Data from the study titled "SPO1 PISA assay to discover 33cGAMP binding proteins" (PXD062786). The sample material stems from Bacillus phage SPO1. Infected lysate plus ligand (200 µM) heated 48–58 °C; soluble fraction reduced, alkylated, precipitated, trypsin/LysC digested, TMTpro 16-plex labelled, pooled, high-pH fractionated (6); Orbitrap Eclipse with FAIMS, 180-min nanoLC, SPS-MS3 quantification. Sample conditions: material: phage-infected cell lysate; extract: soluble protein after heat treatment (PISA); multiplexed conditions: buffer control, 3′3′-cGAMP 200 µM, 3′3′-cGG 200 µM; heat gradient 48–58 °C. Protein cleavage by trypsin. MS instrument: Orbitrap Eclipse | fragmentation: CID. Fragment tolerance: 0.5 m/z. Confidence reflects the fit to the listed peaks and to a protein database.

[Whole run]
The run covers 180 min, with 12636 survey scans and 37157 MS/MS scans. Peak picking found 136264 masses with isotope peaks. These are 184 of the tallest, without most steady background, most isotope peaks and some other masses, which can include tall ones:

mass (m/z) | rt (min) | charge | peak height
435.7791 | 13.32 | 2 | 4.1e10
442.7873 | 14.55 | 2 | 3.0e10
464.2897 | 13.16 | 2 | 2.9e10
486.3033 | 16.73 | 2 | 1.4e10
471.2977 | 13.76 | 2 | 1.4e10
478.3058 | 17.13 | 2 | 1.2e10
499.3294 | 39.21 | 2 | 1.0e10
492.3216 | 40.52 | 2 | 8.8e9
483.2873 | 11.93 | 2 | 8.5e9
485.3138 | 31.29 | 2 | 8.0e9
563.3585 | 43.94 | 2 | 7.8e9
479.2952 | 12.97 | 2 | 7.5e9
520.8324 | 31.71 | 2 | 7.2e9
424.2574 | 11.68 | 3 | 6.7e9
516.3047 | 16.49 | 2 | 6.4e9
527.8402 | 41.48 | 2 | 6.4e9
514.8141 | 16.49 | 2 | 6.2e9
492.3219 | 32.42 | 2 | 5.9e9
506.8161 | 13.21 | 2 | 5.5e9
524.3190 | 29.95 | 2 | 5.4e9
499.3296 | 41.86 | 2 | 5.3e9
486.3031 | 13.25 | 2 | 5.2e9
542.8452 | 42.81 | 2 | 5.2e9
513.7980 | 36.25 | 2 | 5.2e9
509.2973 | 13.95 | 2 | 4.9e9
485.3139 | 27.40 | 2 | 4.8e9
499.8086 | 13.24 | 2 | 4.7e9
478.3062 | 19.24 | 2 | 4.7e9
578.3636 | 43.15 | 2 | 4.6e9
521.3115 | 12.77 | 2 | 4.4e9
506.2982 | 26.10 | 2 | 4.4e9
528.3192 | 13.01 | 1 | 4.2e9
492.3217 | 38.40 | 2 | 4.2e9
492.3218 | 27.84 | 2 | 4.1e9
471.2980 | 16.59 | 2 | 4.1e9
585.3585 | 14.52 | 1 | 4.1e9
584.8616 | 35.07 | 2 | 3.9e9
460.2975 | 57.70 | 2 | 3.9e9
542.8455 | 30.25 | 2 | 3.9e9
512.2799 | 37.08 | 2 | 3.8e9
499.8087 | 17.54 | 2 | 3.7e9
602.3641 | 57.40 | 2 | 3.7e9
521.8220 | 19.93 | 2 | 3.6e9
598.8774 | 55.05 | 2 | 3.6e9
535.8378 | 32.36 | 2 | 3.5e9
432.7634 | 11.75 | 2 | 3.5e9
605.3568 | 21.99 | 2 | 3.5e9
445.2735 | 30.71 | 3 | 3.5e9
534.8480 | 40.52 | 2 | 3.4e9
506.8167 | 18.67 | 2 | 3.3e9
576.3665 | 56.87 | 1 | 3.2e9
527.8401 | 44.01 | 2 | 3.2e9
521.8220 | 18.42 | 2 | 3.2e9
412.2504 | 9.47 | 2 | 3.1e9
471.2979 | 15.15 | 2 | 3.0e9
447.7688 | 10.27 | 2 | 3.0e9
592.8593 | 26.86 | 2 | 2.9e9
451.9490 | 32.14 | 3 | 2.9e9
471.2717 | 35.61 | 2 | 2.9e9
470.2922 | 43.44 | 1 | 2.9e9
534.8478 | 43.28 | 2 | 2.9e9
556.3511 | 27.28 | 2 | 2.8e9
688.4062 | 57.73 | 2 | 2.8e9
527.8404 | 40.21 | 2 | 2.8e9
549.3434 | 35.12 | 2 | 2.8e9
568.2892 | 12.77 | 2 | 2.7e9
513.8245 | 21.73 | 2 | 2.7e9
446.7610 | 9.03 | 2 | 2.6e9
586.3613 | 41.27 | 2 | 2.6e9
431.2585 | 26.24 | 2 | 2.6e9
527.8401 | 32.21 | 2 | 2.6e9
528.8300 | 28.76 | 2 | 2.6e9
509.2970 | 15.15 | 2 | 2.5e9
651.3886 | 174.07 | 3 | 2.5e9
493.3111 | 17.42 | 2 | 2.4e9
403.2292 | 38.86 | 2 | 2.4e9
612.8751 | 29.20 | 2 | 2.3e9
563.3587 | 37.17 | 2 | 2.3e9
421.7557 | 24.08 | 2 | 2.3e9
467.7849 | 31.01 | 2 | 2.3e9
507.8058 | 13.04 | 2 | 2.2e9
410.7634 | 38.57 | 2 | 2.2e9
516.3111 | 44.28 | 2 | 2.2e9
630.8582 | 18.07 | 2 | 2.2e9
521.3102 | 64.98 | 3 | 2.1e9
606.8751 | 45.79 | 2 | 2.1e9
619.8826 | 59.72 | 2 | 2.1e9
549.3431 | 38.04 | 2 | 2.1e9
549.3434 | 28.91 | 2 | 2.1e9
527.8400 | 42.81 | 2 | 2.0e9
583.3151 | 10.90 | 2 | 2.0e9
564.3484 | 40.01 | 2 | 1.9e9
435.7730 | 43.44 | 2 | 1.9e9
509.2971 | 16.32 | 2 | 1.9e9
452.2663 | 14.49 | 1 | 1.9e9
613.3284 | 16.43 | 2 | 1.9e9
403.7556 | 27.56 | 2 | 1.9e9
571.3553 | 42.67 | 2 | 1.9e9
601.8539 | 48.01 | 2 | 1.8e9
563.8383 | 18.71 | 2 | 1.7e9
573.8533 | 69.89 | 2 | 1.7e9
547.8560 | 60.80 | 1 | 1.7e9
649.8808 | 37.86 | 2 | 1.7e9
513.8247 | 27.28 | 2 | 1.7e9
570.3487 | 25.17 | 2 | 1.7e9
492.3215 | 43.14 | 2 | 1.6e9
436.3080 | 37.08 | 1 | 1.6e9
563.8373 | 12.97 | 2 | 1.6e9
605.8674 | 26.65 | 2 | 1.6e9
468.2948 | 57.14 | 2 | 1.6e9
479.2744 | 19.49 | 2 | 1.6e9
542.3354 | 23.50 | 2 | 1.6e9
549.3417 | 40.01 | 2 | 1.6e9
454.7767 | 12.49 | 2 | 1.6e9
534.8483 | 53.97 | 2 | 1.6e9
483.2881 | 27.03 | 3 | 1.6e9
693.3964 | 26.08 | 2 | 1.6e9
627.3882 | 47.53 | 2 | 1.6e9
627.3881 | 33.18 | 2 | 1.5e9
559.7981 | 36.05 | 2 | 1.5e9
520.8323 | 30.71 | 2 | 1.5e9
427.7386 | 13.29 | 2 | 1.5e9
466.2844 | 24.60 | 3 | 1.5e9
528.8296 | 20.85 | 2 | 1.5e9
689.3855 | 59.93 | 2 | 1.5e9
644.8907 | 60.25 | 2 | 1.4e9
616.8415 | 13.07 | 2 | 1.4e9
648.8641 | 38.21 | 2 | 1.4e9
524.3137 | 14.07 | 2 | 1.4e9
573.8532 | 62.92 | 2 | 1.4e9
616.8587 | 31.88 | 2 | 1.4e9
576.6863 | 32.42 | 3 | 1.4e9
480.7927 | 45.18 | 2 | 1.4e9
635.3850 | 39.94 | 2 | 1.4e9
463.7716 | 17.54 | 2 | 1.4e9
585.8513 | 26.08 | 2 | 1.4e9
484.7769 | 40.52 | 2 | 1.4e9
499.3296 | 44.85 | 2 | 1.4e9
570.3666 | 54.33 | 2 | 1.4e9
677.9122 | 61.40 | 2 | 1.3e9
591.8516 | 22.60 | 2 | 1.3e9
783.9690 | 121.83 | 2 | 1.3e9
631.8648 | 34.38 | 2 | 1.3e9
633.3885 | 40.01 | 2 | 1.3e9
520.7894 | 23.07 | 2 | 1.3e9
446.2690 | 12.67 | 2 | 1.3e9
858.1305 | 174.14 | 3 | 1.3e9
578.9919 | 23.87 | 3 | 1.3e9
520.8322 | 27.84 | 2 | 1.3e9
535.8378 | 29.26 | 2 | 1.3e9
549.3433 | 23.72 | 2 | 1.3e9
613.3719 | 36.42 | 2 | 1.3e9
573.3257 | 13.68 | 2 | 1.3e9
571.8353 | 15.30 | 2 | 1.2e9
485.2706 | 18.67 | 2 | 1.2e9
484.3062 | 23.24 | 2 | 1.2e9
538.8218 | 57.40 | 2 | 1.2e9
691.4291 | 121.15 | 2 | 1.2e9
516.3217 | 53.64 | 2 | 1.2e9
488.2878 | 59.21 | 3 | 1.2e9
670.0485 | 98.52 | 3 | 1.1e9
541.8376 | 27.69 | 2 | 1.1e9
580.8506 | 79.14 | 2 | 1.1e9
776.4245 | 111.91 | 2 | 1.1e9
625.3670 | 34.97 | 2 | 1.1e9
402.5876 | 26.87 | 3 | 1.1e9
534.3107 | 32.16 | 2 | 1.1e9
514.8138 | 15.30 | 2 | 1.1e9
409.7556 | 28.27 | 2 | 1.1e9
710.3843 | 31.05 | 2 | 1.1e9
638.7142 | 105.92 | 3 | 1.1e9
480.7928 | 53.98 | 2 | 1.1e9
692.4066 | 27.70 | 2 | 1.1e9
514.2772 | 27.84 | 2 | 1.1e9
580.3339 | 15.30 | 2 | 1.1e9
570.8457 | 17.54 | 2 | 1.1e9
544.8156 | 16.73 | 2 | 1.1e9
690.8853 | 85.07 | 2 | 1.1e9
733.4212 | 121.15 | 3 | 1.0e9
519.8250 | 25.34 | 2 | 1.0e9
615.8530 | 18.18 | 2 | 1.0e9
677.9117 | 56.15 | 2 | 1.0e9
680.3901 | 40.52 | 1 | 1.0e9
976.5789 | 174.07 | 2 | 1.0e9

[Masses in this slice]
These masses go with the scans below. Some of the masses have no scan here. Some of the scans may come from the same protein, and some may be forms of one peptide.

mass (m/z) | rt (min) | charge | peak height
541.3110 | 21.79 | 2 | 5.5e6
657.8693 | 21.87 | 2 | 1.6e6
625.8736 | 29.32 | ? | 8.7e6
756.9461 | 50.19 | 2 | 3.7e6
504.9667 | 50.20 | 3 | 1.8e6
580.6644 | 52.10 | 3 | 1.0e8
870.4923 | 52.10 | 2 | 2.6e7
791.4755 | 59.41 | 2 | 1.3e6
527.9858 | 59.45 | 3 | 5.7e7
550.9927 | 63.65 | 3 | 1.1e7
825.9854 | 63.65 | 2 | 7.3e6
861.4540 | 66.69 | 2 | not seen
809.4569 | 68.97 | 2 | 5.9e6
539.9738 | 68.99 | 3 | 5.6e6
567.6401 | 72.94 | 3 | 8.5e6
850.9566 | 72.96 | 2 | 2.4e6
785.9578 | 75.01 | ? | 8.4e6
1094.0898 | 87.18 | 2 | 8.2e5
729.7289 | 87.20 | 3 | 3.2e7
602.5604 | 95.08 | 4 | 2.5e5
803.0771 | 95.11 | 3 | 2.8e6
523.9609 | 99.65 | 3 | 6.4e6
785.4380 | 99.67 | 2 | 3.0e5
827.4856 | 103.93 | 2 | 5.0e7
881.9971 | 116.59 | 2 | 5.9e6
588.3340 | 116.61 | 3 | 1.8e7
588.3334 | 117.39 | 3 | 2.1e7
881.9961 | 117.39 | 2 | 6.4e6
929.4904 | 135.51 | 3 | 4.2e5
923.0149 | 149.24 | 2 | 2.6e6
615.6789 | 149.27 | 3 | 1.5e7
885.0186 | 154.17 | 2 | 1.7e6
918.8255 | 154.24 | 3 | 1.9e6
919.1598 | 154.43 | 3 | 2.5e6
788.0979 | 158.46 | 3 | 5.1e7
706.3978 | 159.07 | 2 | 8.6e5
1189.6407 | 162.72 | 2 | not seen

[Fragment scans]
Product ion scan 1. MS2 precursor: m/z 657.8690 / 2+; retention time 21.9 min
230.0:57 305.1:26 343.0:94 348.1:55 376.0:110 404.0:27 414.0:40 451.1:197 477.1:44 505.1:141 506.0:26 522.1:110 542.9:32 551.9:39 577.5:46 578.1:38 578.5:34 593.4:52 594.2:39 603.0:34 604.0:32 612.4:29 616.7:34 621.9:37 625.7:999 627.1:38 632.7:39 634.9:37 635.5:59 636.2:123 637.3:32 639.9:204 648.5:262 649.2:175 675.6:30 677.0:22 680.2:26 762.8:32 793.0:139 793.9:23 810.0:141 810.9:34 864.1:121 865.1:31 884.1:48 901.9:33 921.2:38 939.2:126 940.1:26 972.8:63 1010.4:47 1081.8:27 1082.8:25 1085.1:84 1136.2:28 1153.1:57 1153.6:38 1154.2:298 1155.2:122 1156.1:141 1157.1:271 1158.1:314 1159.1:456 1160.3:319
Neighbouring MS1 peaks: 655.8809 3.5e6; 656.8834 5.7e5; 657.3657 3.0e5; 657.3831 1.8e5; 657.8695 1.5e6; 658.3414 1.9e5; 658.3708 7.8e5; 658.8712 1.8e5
Marked peaks:
  451.1 y1 +K[TMTpro]
  522.1 y2 +A
  793.0 b7
  864.1 b8 +A
  505.1 y2-NH3
  648.5 precursor-H2O++
  793.9 b7 13C
  865.1 b8 13C
Peptide matches:
#1 [Acetyl]-NIHVTDAAK[TMTpro], 0.90

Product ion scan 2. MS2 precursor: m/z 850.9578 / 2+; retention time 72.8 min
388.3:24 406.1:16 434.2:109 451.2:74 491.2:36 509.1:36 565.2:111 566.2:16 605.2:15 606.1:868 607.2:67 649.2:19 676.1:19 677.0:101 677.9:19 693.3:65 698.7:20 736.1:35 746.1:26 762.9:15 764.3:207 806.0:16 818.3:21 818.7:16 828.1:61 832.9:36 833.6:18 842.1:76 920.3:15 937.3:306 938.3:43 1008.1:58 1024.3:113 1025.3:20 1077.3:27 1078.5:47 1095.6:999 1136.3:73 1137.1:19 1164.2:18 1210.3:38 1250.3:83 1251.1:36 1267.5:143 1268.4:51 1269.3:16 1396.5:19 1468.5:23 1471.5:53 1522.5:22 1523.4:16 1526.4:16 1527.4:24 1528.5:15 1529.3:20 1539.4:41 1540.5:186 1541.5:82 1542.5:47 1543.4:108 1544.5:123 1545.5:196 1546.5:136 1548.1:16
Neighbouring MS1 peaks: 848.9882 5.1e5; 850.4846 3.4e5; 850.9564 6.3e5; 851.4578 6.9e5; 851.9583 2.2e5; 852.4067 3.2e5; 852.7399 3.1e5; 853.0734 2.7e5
Marked peaks:
  451.2 y1 +K[TMTpro]
  565.2 y2 +N
  693.3 y3 +Q
  937.3 y5 +PF
  1024.3 y6 +S
  1095.6 y7 +A
  1210.3 y8 +N[Deamidated]
  1267.5 y9 +G
  434.2 b1 +[TMTpro]-E
  491.2 b2 +G
  606.1 b3 +N[Deamidated]
  677.0 b4 +A
  764.3 b5 +S
  1136.3 b8 +PFQ
  1250.3 b9 +N
  1077.3 y7-H2O
  1078.5 y7-NH3
  746.1 b5-H2O
  736.1 a5
  566.2 y2 13C
  607.2 b3 13C
  677.9 b4 13C
  938.3 y5 13C
  1025.3 y6 13C
  1137.1 b8 13C
  1251.1 b9 13C
  1268.4 y9 13C
Peptide matches:
#1 [TMTpro]-EGN[Deamidated]ASPFQNK[TMTpro], 0.99

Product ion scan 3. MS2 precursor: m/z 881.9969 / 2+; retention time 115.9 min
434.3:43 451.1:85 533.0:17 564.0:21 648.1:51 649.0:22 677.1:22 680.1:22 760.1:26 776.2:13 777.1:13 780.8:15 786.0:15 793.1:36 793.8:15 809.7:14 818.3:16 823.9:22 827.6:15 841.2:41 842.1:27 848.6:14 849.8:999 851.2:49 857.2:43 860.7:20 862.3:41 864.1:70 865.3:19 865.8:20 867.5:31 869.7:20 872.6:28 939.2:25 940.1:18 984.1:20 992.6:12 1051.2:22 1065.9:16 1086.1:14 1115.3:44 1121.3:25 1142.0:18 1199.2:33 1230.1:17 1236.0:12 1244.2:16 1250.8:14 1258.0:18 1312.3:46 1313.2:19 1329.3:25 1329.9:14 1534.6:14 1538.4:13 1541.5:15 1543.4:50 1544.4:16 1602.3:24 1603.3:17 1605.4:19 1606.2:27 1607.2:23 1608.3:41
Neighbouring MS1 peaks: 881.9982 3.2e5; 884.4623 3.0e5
Marked peaks:
  451.1 y1 +K[TMTpro]
  564.0 y2 +I
  677.1 y3 +L
  1115.3 y6 +QYM[Oxidation]
  1329.3 y8 +VD
  648.1 b3 +[TMTpro]-EVD
  939.2 b5 +QY
  1199.2 b7 +M[Oxidation]L
  1312.3 b8 +I
  649.0 b3 13C
  940.1 b5 13C
  1313.2 b8 13C
Peptide matches:
#1 [TMTpro]-EVDQYM[Oxidation]LIK[TMTpro], 0.90

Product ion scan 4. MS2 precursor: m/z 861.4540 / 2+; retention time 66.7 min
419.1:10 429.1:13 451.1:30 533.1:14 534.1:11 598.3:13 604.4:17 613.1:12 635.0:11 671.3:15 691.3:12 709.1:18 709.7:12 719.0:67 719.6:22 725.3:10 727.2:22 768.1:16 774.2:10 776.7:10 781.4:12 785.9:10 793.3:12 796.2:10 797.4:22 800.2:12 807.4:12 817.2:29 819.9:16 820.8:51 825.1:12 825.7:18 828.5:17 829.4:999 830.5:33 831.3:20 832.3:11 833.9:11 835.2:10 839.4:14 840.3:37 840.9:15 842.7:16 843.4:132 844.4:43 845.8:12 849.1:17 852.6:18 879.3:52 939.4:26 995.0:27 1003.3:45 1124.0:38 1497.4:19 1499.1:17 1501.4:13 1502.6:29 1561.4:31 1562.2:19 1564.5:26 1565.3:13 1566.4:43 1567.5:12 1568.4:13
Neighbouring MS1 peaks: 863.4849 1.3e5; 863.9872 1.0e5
Marked peaks:
  451.1 y1 +K[TMTpro]
  727.2 y3 +EM[Oxidation]
  840.3 y4 +I
  1003.3 y5 +Y
Peptide matches:
#1 [TMTpro]-NNADYIEM[Oxidation]K[TMTpro], 0.90

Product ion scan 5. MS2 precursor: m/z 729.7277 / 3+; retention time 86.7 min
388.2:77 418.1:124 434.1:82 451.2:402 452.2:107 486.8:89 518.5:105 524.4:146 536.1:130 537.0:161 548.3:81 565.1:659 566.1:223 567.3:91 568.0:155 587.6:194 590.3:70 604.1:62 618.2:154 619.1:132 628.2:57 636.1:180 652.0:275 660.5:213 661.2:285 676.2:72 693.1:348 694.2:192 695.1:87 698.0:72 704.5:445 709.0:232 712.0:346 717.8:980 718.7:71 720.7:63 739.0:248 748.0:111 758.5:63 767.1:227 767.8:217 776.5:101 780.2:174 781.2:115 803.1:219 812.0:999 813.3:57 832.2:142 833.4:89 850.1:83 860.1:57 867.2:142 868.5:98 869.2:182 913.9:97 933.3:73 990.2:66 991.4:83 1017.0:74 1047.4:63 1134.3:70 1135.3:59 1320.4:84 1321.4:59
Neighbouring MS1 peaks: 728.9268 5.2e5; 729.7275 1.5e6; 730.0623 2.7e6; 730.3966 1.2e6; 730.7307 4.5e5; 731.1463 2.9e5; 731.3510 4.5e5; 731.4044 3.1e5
Marked peaks:
  451.2 y1 +K[TMTpro]
  565.1 y2 +N
  636.1 y3 +A
  693.1 y4 +G
  780.2 y5 +S
  867.2 y6 +S
  628.2 y11++
  418.1 b1 +[TMTpro]-I
  618.2 b3 +TV
  832.2 b5 +VD
  933.3 b6 +T
  990.2 b7 +G
  1047.4 b8 +G
  524.4 b8++
  1134.3 b9 +S
  1320.4 b11 +GE
  660.5 b11++
  704.5 b12++ +S
  812.0 b15++ +SGA
  676.2 y4-NH3
  434.1 y1-NH3 or y6++
  452.2 y1 13C
  566.1 y2 13C
  694.2 y4 13C
  1135.3 b9 13C
  1321.4 b11 13C
Peptide matches:
#1 [TMTpro]-ITVVDTGGSGESSGANK[TMTpro], 0.99

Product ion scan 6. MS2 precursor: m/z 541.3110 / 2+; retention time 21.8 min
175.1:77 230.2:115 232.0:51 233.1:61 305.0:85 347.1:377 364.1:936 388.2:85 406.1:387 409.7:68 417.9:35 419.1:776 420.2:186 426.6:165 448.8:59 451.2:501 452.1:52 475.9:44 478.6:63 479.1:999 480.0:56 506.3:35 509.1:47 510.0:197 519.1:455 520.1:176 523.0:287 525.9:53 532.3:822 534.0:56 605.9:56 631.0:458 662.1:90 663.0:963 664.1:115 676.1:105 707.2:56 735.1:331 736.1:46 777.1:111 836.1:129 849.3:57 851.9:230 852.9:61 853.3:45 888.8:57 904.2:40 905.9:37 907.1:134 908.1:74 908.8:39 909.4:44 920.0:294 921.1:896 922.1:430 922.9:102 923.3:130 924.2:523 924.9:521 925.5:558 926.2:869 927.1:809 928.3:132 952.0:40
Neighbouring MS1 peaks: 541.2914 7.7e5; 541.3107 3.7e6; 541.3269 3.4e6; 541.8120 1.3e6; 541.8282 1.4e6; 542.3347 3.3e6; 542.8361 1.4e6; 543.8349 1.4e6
Marked peaks:
  175.1 y1 +R
  347.1 y3 +TA
  676.1 y6 +ISE
  406.1 b1 +[TMTpro]-T
  519.1 b2 +I
  735.1 b4 +SE
  836.1 b5 +T
  907.1 b6 +A
  707.2 a4
  532.3 precursor-H2O++
  520.1 b2 13C
  736.1 b4 13C
  908.1 b6 13C
Peptide matches:
#1 [TMTpro]-TISETAR, 0.55

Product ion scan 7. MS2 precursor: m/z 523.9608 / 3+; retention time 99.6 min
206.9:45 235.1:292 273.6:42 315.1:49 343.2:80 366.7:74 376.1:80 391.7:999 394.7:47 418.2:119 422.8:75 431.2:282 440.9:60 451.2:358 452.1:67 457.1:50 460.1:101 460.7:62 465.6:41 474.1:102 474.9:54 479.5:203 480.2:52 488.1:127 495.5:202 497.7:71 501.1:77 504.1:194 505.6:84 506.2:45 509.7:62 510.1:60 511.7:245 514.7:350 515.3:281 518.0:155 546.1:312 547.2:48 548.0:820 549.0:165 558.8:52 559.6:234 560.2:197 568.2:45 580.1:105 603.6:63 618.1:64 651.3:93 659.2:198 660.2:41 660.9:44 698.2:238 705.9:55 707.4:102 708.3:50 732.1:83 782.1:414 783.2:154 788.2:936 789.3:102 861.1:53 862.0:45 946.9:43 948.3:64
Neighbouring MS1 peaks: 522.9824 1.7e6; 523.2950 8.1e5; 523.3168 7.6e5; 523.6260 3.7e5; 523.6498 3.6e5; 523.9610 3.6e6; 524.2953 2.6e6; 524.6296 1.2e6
Marked peaks:
  548.0 y4
  343.2 y5++ +H
  782.1 y6 +P
  391.7 y6++
  546.1 b2 +[TMTpro]-IQ
  659.2 b3 +L
  788.2 b4 +E
  511.7 b6++ +PH
  560.2 b7++ +P
  698.2 b9++ +FE
  547.2 b2 13C
  549.0 y4 13C
  660.2 b3 13C
  783.2 y6 13C
  789.3 b4 13C
Peptide matches:
#1 [TMTpro]-IQLEPHPFER, 0.99

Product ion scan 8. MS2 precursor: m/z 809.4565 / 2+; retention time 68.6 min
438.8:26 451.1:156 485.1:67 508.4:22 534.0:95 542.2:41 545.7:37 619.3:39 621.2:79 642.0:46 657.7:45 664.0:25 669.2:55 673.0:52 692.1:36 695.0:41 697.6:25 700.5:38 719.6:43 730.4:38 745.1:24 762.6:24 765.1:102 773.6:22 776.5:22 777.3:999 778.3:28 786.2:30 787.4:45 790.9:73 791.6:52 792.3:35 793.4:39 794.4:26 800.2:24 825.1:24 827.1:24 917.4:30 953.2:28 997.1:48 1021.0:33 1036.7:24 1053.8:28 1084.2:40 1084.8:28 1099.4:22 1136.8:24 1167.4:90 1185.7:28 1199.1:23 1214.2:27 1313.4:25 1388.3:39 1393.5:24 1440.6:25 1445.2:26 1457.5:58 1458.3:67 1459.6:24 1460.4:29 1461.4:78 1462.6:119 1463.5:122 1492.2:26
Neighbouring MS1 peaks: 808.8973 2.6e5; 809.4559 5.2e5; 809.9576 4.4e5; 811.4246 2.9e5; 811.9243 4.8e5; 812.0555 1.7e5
Marked peaks:
  451.1 y1 +K[TMTpro]
  621.2 y3 +GI
  692.1 y4 +A
  793.4 y5 +T
  534.0 b2 +[TMTpro]-ND
  825.1 b4 +QY
  1167.4 b8
  794.4 y5 13C
Peptide matches:
#1 [TMTpro]-NDQYTAGIK[TMTpro], 0.90

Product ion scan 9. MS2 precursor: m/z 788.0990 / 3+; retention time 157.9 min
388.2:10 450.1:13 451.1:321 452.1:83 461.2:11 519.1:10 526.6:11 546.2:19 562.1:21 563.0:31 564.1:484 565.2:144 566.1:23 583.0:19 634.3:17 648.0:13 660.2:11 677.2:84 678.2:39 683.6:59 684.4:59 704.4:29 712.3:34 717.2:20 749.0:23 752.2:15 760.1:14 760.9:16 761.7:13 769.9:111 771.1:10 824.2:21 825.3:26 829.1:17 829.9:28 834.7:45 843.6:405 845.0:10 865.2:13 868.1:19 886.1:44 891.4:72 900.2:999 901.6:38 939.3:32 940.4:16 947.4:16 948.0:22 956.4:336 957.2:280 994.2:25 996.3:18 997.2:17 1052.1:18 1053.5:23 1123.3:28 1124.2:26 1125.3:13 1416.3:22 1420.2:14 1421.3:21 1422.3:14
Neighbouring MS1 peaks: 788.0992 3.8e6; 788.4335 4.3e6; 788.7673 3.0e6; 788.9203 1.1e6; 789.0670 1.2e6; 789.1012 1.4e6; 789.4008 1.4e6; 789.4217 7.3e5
Marked peaks:
  451.1 y1 +K[TMTpro]
  564.1 y2 +I
  677.2 y3 +I
  1123.3 b8
  562.1 b8++
  683.6 b10++ +NE
  769.9 b12++ +GD
  843.6 b13++ +F
  900.2 b14++ +I
  956.4 b15++ +I
  452.1 y1 13C
  565.2 y2 13C
  678.2 y3 13C
Peptide matches:
#1 [TMTpro]-TLEGSM[Oxidation]IANEGDFIIK[TMTpro], 0.99

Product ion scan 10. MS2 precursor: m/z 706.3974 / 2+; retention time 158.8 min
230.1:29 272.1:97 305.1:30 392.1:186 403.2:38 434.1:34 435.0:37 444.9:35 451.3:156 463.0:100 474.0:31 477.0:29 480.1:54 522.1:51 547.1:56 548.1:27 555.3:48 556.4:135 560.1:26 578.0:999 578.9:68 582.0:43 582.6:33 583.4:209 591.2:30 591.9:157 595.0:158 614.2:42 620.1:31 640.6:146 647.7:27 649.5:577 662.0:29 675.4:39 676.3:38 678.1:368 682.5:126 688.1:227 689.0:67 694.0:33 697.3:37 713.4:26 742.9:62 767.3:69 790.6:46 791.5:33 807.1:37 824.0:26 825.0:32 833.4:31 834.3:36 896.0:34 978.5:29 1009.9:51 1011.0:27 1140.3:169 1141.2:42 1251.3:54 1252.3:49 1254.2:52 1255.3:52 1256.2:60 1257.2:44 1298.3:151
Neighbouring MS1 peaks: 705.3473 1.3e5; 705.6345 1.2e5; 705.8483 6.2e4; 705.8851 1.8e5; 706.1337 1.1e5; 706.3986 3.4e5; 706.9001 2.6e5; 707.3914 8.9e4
Marked peaks: none
Peptide matches: none found

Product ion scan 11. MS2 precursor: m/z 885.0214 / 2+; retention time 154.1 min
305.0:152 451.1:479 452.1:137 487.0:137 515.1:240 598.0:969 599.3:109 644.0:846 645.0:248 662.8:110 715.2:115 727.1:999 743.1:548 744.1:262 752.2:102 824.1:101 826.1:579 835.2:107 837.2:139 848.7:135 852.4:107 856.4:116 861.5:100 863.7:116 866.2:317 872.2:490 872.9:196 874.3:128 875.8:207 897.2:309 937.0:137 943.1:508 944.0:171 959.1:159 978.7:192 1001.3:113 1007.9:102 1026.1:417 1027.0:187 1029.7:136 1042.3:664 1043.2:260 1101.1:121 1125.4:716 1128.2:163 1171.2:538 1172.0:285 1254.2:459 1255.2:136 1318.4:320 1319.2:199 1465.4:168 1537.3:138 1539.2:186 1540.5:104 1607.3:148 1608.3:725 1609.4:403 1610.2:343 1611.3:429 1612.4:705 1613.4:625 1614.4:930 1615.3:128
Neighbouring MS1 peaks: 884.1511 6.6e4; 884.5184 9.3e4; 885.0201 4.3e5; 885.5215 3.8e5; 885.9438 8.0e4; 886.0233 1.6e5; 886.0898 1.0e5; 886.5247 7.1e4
Marked peaks:
  451.1 y1 +K[TMTpro]
  598.0 y2 +F
  727.1 y3 +E
  826.1 y4 +V
  897.2 y5 +A
  1026.1 y6 +E
  1125.4 y7 +V
  1254.2 y8 +E
  515.1 b2 +[TMTpro]-PI
  644.0 b3 +E
  743.1 b4 +V
  872.2 b5 +E
  943.1 b6 +A
  1042.3 b7 +V
  1171.2 b8 +E
  1318.4 b9 +F
  487.0 a2
  715.2 a4
  875.8 precursor-H2O++
  452.1 y1 13C
  645.0 b3 13C
  744.1 b4 13C
  944.0 b6 13C
  1027.0 y6 13C
  1043.2 b7 13C
  1172.0 b8 13C
  1255.2 y8 13C
Peptide matches:
#1 [TMTpro]-PIEVEAVEFK[TMTpro], 0.99

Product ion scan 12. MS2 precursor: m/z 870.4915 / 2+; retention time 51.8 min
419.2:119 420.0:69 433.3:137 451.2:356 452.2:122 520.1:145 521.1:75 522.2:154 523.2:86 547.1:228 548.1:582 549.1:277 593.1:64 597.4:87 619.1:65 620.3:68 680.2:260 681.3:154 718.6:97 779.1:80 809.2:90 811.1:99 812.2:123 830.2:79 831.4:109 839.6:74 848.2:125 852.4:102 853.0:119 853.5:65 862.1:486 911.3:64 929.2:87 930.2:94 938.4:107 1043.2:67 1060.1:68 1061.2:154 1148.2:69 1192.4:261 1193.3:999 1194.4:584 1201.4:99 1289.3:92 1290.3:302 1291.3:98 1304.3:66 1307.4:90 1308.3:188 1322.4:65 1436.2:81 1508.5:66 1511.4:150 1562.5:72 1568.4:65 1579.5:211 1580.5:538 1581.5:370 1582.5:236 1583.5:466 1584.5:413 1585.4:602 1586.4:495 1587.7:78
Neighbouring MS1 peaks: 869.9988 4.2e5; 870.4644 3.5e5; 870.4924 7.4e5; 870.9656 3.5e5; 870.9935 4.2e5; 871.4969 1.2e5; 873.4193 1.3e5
Marked peaks:
  451.2 y1 +K[TMTpro]
  522.2 y2 +A
  593.1 y3 +A
  680.2 y4 +S
  1192.4 y10
  419.2 b1 +[TMTpro]-N
  548.1 b2 +E
  1201.4 b10-NH3
  520.1 a2
  452.2 y1 13C
  549.1 b2 13C
Peptide matches:
#1 [TMTpro]-NEPGTGTVSAAK[TMTpro], 0.99

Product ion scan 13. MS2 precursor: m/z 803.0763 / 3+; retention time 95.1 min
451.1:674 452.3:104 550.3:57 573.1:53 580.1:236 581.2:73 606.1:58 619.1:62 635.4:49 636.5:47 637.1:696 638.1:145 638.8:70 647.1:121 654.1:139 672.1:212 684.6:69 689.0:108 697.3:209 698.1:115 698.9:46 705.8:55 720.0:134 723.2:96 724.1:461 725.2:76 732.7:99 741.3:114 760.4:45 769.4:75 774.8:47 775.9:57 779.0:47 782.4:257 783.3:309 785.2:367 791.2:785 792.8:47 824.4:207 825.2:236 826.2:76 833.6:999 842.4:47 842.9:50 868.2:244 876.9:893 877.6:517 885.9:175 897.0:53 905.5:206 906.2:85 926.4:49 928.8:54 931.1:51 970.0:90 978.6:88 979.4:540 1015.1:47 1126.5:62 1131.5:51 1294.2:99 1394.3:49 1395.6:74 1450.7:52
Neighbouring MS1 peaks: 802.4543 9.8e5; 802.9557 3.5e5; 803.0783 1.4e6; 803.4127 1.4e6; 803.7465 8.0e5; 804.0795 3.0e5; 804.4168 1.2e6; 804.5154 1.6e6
Marked peaks:
  451.1 y1 +K[TMTpro]
  580.1 y2 +E
  637.1 y3 +G
  724.1 y4 +S
  825.2 y5 +T
  926.4 y6 +T
  606.1 b3 +[TMTpro]-TTV
  769.4 b4 +Y
  647.1 b8++
  1394.3 b9 +T
  885.9 b13++
  979.4 b15++ +GE
  619.1 y3-H2O
  876.9 b13-H2O++
  905.5 b14-H2O++
  970.0 b15-H2O++
  732.7 b10-H2O++ or b10-NH3++
  741.3 b10++ or a4
  581.2 y2 13C
  638.1 y3 13C
  725.2 y4 13C
  826.2 y5 13C
Peptide matches:
#1 [TMTpro]-TTVYM[Oxidation]VDYTSTTSGEK[TMTpro], 0.99

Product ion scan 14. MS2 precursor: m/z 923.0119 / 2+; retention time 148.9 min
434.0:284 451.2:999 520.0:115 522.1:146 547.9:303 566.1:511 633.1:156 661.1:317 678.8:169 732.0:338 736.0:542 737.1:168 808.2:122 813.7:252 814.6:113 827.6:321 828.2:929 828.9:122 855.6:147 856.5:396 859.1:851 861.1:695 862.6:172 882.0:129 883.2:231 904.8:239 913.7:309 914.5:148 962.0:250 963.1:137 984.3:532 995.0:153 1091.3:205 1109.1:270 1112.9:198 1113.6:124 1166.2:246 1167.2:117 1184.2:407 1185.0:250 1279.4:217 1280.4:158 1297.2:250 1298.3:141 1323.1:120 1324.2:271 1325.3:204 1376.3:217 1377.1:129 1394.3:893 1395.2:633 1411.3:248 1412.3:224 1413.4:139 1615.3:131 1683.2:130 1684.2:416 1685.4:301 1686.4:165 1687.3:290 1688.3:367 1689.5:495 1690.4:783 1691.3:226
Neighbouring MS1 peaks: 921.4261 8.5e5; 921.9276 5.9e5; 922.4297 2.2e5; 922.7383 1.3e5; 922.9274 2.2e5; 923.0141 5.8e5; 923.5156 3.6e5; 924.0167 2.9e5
Marked peaks:
  451.2 y1 +K[TMTpro]
  566.1 y2 +D
  736.0 y4 +GL
  883.2 y5 +F
  984.3 y6 +T
  1184.2 y8 +AE
  1411.3 y10 +NI
  434.0 b1 +[TMTpro]-E
  547.9 b2 +N
  661.1 b3 +I
  732.0 b4 +A
  861.1 b5 +E
  962.0 b6 +T
  1109.1 b7 +F
  1166.2 b8 +G
  1279.4 b9 +L
  1394.3 b10 +D
  1091.3 b7-H2O
  1376.3 b10-H2O
  520.0 a2
  633.1 a3
  913.7 precursor-H2O++
  737.1 y4 13C
  963.1 b6 13C
  1167.2 b8 13C
  1185.0 y8 13C
  1280.4 b9 13C
  1377.1 b10-H2O 13C
  1395.2 b10 13C
  1412.3 y10 13C
Peptide matches:
#1 [TMTpro]-ENIAETFGLDK[TMTpro], 0.99

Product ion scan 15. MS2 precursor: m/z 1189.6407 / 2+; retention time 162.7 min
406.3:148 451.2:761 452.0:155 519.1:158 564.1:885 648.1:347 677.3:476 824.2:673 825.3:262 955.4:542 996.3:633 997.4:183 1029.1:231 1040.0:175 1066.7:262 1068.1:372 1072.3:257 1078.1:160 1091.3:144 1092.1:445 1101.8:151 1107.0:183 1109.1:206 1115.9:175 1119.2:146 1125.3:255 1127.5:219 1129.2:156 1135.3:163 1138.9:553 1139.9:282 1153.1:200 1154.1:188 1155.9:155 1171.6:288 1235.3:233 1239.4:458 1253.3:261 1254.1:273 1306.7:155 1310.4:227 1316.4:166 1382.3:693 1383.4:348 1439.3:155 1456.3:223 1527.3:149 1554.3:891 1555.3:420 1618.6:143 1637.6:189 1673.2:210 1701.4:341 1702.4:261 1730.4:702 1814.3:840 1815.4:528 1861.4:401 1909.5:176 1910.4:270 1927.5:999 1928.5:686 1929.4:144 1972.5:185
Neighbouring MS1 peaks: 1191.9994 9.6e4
Against scan 9, the neutral mass is about 15.99 Da heavier. Shared peaks include that scan's y1, y2 and y3.
Marked peaks:
  451.2 y1 +K[TMTpro]
  564.1 y2 +I
  677.3 y3 +I
  824.2 y4 +F
  996.3 y6 +GD
  1125.3 y7 +E
  1239.4 y8 +N
  1310.4 y9 +A
  1972.5 y15
  519.1 b2 +[TMTpro]-TL
  648.1 b3 +E
  955.4 b6 +GSM[Dioxidation]
  1068.1 b7 +I
  1253.3 b9 +AN
  1382.3 b10 +E
  1439.3 b11 +G
  1554.3 b12 +D
  1701.4 b13 +F
  1927.5 b15 +II
  1235.3 b9-H2O
  825.3 y4 13C
  997.4 y6 13C
  1383.4 b10 13C
  1555.3 b12 13C
  1702.4 b13 13C
  1928.5 b15 13C
Peptide matches:
#1 [TMTpro]-TLEGSM[Dioxidation]IANEGDFIIK[TMTpro], 0.85

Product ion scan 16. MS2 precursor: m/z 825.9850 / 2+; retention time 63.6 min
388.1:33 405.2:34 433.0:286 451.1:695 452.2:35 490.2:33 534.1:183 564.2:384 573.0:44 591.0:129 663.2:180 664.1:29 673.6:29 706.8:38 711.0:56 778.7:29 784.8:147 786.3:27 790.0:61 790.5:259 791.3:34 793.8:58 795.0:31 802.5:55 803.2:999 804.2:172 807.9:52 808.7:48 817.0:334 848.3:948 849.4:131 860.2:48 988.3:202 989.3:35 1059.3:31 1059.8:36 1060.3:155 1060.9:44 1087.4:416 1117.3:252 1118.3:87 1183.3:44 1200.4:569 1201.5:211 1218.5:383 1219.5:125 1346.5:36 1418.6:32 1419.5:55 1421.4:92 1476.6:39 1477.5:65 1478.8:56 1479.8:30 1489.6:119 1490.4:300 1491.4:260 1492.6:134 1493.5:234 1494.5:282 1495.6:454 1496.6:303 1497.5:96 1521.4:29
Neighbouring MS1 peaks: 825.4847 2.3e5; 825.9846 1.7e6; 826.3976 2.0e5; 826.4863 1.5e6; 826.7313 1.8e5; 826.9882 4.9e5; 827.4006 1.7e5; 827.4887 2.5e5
Marked peaks:
  451.1 y1 +K[TMTpro]
  564.2 y2 +I
  663.2 y3 +V
  791.3 y4 +Q
  848.3 y5 +G
  1060.3 y7 +PD
  1117.3 y8 +G
  1218.5 y9 +T
  433.0 b1 +[TMTpro]-Q
  534.1 b2 +T
  591.0 b3 +G
  803.2 b5 +PD
  860.2 b6 +G
  988.3 b7 +Q
  1087.4 b8 +V
  1200.4 b9 +I
  573.0 b3-H2O
  786.3 b5-NH3
  1183.3 b9-NH3
  405.2 a1
  1059.3 a8
  817.0 precursor-H2O++
  452.2 y1 13C
  664.1 y3 13C
  804.2 b5 13C
  849.4 y5 13C
  989.3 b7 13C
  1118.3 y8 13C
  1201.5 b9 13C
  1219.5 y9 13C
Peptide matches:
#1 [TMTpro]-QTGPDGQVIK[TMTpro], 0.99

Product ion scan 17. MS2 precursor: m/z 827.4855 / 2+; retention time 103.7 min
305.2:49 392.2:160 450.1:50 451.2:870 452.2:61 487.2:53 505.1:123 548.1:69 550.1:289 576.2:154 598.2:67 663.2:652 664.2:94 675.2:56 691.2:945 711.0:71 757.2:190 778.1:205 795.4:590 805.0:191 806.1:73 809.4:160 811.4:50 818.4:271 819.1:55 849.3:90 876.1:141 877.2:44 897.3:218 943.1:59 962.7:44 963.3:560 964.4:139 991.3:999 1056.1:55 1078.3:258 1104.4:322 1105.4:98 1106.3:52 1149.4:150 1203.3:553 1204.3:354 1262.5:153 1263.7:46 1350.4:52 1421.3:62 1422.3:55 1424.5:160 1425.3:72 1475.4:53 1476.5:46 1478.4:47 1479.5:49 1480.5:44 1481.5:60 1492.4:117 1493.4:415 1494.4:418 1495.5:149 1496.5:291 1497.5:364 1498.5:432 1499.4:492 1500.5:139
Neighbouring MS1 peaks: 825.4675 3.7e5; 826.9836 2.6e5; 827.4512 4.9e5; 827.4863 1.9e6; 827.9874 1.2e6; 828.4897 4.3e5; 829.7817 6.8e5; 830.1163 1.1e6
Marked peaks:
  451.2 y1 +K[TMTpro]
  550.1 y2 +V
  663.2 y3 +L
  778.1 y4 +D
  849.3 y5 +A
  963.3 y6 +N
  1078.3 y7 +D
  1149.4 y8 +A
  1262.5 y9 +L
  392.2 b1 +[TMTpro]-S
  505.1 b2 +L
  576.2 b3 +A
  691.2 b4 +D
  805.0 b5 +N
  876.1 b6 +A
  991.3 b7 +D
  1104.4 b8 +L
  1203.3 b9 +V
  487.2 b2-H2O
  548.1 a3
  818.4 precursor-H2O++
  452.2 y1 13C
  664.2 y3 13C
  806.1 b5 13C
  877.2 b6 13C
  964.4 y6 13C
  1105.4 b8 13C
  1204.3 b9 13C
Peptide matches:
#1 [TMTpro]-SLADNADLVK[TMTpro], 0.99

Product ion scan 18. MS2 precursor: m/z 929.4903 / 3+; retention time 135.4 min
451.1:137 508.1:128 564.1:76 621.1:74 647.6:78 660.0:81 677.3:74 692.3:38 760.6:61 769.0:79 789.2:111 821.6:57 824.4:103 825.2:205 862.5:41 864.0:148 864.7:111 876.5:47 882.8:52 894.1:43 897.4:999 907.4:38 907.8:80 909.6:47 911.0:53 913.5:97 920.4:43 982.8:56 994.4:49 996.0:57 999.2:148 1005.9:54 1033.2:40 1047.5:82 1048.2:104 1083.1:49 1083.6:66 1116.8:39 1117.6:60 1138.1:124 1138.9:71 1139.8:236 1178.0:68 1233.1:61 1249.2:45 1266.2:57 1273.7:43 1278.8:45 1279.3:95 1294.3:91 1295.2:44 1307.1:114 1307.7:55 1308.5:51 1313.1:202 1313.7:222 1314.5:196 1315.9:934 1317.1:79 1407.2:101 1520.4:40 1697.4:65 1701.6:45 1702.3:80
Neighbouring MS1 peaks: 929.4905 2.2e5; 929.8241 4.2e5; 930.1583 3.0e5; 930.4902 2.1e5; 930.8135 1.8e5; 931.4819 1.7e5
Marked peaks:
  451.1 y1 +K[TMTpro]
  508.1 y2 +G
  621.1 y3 +I
  825.2 y11++
  999.2 y14++ +FSD
  660.0 b3 +[TMTpro]-QQV
  789.2 b4 +E
  1138.1 b7 +FSD
  1294.3 b8 +R
  647.6 b8++
  1520.4 b10 +PE
  760.6 b10++
  1083.1 b15++
  1139.8 b16++ +I
  1048.2 y7 or b14++
  1295.2 b8 13C
Peptide matches:
#1 [TMTpro]-QQVEFSDRPEW[Dioxidation]LNEAIGK[TMTpro], 0.80

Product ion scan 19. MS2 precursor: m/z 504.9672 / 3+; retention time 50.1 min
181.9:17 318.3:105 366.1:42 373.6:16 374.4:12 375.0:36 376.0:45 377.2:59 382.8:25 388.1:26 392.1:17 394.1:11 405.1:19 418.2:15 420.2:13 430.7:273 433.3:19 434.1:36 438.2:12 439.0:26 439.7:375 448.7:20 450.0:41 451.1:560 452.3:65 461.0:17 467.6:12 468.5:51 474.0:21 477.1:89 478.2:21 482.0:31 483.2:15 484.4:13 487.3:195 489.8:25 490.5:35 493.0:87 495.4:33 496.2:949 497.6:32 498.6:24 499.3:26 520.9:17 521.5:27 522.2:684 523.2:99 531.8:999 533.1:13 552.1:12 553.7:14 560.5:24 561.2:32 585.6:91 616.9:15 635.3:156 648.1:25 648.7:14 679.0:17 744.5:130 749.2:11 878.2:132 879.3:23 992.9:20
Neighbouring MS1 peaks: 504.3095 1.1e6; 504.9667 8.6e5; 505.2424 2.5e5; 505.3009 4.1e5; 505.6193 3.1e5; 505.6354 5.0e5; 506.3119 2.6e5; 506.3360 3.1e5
Marked peaks:
  451.1 y1 +K[TMTpro]
  522.2 y2 +A
  635.3 y3 +I
  318.3 y3++
  382.8 y4++ +E
  648.1 b4
  375.0 b5++ +T
  878.2 b6 +E
  439.7 b6++
  496.2 b7++ +I
  531.8 b8++ +A
  434.1 y1-NH3
  366.1 b5-H2O++
  430.7 b6-H2O++
  487.3 b7-H2O++
  452.3 y1 13C
  523.2 y2 13C
  879.3 b6 13C
Peptide matches:
#1 [TMTpro]-GGTQTEIAK[TMTpro], 0.90

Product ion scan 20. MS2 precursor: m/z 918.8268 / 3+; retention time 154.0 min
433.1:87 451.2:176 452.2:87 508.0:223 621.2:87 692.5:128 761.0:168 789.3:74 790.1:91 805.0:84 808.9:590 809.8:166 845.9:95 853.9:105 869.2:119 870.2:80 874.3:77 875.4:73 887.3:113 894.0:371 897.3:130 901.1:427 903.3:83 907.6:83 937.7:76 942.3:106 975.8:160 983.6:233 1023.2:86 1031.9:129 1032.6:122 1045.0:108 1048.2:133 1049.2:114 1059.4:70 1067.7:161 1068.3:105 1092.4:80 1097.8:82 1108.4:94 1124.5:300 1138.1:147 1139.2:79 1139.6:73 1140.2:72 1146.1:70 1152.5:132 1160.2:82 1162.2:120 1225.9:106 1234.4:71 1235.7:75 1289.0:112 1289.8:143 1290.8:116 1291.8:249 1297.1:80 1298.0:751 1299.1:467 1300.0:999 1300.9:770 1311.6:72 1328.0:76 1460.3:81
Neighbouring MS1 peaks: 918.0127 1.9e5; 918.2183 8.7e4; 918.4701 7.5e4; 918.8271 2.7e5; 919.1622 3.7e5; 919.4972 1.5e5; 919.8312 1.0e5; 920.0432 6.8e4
Marked peaks:
  451.2 y1 +K[TMTpro]
  508.0 y2 +G
  621.2 y3 +I
  692.5 y4 +A
  1234.4 y8
  808.9 y11++ +RPE
  983.6 y14++ +FSD
  1097.8 y16++ +VE
  789.3 b4
  1023.2 b6 +FS
  853.9 b11++
  1031.9 b14++ +LNE
  1067.7 b15++ +A
  1124.5 b16++ +I
  433.1 b1 or y1-H2O
  1048.2 y15++ or y7
  1152.5 b17++ or y17-H2O++
Peptide matches:
#1 [TMTpro]-QQVEFSDRPEWLNEAIGK[TMTpro], 0.99

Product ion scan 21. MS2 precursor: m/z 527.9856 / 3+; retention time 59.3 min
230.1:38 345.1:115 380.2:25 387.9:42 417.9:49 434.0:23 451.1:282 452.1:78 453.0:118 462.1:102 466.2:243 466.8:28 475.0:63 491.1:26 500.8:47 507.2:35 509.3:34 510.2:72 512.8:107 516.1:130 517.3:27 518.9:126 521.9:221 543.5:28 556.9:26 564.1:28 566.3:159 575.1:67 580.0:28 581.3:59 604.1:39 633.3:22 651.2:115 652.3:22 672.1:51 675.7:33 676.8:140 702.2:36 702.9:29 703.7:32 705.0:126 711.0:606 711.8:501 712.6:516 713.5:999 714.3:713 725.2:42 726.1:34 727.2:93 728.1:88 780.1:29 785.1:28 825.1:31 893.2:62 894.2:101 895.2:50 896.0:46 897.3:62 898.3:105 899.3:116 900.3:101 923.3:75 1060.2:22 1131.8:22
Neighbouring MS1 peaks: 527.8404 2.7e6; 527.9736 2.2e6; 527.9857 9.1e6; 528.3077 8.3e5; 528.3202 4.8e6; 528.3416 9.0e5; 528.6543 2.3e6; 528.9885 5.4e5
Marked peaks:
  451.1 y1 +K[TMTpro]
  651.2 y3 +EA
  893.2 y5 +IE
  345.1 b3++ +[TMTpro]-RVE
  466.2 b5++ +IE
  566.3 b7++ +EA
  633.3 y3-H2O
  452.1 y1 13C
  652.3 y3 13C
Peptide matches:
#1 [TMTpro]-RVEIEEAK[TMTpro], 0.90

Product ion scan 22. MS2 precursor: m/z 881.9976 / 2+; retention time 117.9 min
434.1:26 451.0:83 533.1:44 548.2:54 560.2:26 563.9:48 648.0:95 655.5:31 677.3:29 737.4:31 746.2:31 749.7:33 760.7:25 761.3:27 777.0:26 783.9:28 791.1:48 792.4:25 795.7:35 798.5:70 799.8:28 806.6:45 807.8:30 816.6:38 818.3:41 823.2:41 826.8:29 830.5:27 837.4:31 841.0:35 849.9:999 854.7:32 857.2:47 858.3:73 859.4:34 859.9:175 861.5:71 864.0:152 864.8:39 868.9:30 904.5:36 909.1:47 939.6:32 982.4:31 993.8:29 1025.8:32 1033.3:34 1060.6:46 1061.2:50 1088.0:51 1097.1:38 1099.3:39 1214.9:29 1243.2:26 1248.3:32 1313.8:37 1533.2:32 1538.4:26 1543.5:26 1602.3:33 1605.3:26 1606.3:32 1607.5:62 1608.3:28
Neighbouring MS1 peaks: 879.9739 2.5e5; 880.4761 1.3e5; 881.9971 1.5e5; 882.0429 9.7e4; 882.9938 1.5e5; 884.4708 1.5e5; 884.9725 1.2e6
Same precursor as scan 3, but 2 min later. The peaks in common include scan 3's b3, y1 and y3.
Marked peaks:
  451.0 y1 +K[TMTpro]
  677.3 y3 +LI
  533.1 b2 +[TMTpro]-EV
  648.0 b3 +D
Peptide matches:
#1 [TMTpro]-EVDQYM[Oxidation]LIK[TMTpro], 0.90

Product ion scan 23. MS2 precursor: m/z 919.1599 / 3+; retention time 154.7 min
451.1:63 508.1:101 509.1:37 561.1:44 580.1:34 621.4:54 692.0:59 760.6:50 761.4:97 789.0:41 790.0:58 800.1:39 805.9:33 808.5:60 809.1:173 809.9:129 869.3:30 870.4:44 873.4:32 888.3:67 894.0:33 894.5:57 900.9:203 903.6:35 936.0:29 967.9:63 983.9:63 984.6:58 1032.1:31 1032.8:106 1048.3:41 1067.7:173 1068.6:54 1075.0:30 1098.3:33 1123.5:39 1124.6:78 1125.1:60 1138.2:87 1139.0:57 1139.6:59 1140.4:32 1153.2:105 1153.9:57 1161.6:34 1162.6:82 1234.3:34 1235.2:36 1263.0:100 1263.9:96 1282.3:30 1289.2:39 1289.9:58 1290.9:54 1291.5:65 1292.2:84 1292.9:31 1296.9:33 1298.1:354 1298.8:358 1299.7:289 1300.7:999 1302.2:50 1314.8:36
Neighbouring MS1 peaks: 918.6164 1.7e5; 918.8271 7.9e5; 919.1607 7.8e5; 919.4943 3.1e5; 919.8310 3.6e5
Marked peaks:
  451.1 y1 +K[TMTpro]
  508.1 y2 +G
  621.4 y3 +I
  809.1 y11++
  1161.6 y17++
  561.1 b2 +[TMTpro]-QQ
  1138.2 b7
  1032.1 b14++
  1067.7 b15++ +A
  900.9 y13-H2O++
  761.4 b10++ or a4
  509.1 y2 13C
Peptide matches:
#1 [TMTpro]-QQVEFSDRPEWLNEAIGK[TMTpro] via the M+1 peak, 0.80
#2 [TMTpro]-Q[Deamidated]QVEFSDRPEWLNEAIGK[TMTpro], 0.05
#3 [TMTpro]-QQVEFSDRPEWLN[Deamidated]EAIGK[TMTpro], 0.05

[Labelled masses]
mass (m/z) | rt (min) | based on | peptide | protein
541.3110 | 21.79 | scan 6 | [TMTpro]-TISETAR (uncertain) | -
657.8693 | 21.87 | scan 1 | [Acetyl]-NIHVTDAAK[TMTpro] | -
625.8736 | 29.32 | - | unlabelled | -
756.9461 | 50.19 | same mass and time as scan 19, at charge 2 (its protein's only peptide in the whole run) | [TMTpro]-GGTQTEIAK[TMTpro] | Gp2.21 (B6V2Z3) (rests on one peptide)
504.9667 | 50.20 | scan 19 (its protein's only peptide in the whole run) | [TMTpro]-GGTQTEIAK[TMTpro] | Gp2.21 (B6V2Z3) (rests on one peptide)
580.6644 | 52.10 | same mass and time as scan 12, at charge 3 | [TMTpro]-NEPGTGTVSAAK[TMTpro] | -
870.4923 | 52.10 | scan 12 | [TMTpro]-NEPGTGTVSAAK[TMTpro] | -
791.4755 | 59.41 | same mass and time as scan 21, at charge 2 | [TMTpro]-RVEIEEAK[TMTpro] | -
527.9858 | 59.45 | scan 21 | [TMTpro]-RVEIEEAK[TMTpro] | -
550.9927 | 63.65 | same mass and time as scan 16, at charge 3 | [TMTpro]-QTGPDGQVIK[TMTpro] | -
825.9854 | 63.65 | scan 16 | [TMTpro]-QTGPDGQVIK[TMTpro] | -
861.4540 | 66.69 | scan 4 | [TMTpro]-NNADYIEM[Oxidation]K[TMTpro] | -
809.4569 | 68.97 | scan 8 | [TMTpro]-NDQYTAGIK[TMTpro] | -
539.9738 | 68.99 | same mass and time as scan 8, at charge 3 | [TMTpro]-NDQYTAGIK[TMTpro] | -
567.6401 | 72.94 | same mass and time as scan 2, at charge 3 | [TMTpro]-EGN[Deamidated]ASPFQNK[TMTpro] | -
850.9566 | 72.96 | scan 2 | [TMTpro]-EGN[Deamidated]ASPFQNK[TMTpro] | -
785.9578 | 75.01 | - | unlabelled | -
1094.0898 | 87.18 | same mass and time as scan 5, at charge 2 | [TMTpro]-ITVVDTGGSGESSGANK[TMTpro] | -
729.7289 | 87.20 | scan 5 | [TMTpro]-ITVVDTGGSGESSGANK[TMTpro] | -
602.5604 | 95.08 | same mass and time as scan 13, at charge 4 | [TMTpro]-TTVYM[Oxidation]VDYTSTTSGEK[TMTpro] | -
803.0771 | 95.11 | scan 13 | [TMTpro]-TTVYM[Oxidation]VDYTSTTSGEK[TMTpro] | -
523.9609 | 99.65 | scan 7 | [TMTpro]-IQLEPHPFER | -
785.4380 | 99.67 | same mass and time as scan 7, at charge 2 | [TMTpro]-IQLEPHPFER | -
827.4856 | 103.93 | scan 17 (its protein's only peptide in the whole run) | [TMTpro]-SLADNADLVK[TMTpro] | Gp5.2 (B6V2N2) (rests on one peptide)
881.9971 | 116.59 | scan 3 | [TMTpro]-EVDQYM[Oxidation]LIK[TMTpro] | -
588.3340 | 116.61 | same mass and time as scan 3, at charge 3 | [TMTpro]-EVDQYM[Oxidation]LIK[TMTpro] | -
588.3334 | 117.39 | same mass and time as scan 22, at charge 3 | [TMTpro]-EVDQYM[Oxidation]LIK[TMTpro] | -
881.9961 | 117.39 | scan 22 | [TMTpro]-EVDQYM[Oxidation]LIK[TMTpro] | -
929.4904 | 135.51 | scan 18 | [TMTpro]-QQVEFSDRPEW[Dioxidation]LNEAIGK[TMTpro] (uncertain) | Gp34.82 (B6V319), if the peptide is right
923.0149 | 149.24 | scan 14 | [TMTpro]-ENIAETFGLDK[TMTpro] | -
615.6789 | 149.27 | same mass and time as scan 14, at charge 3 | [TMTpro]-ENIAETFGLDK[TMTpro] | -
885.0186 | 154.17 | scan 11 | [TMTpro]-PIEVEAVEFK[TMTpro] | Gp34.82 (B6V319)
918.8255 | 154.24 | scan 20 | [TMTpro]-QQVEFSDRPEWLNEAIGK[TMTpro] | Gp34.82 (B6V319)
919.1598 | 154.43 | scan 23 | [TMTpro]-QQVEFSDRPEWLNEAIGK[TMTpro] via the M+1 peak (uncertain) | Gp34.82 (B6V319)
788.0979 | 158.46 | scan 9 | [TMTpro]-TLEGSM[Oxidation]IANEGDFIIK[TMTpro] | Gp34.82 (B6V319)
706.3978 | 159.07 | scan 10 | unlabelled | -
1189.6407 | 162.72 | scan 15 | [TMTpro]-TLEGSM[Dioxidation]IANEGDFIIK[TMTpro] | Gp34.82 (B6V319)

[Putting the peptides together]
- Scans 9, 11, 15, 20 and 23: 3 peptides of Gp34.82 (34.82, B6V319). These scans cover residues 8-17, 23-40 and 55-70 of its 92 residues. Scan 18 may belong here too.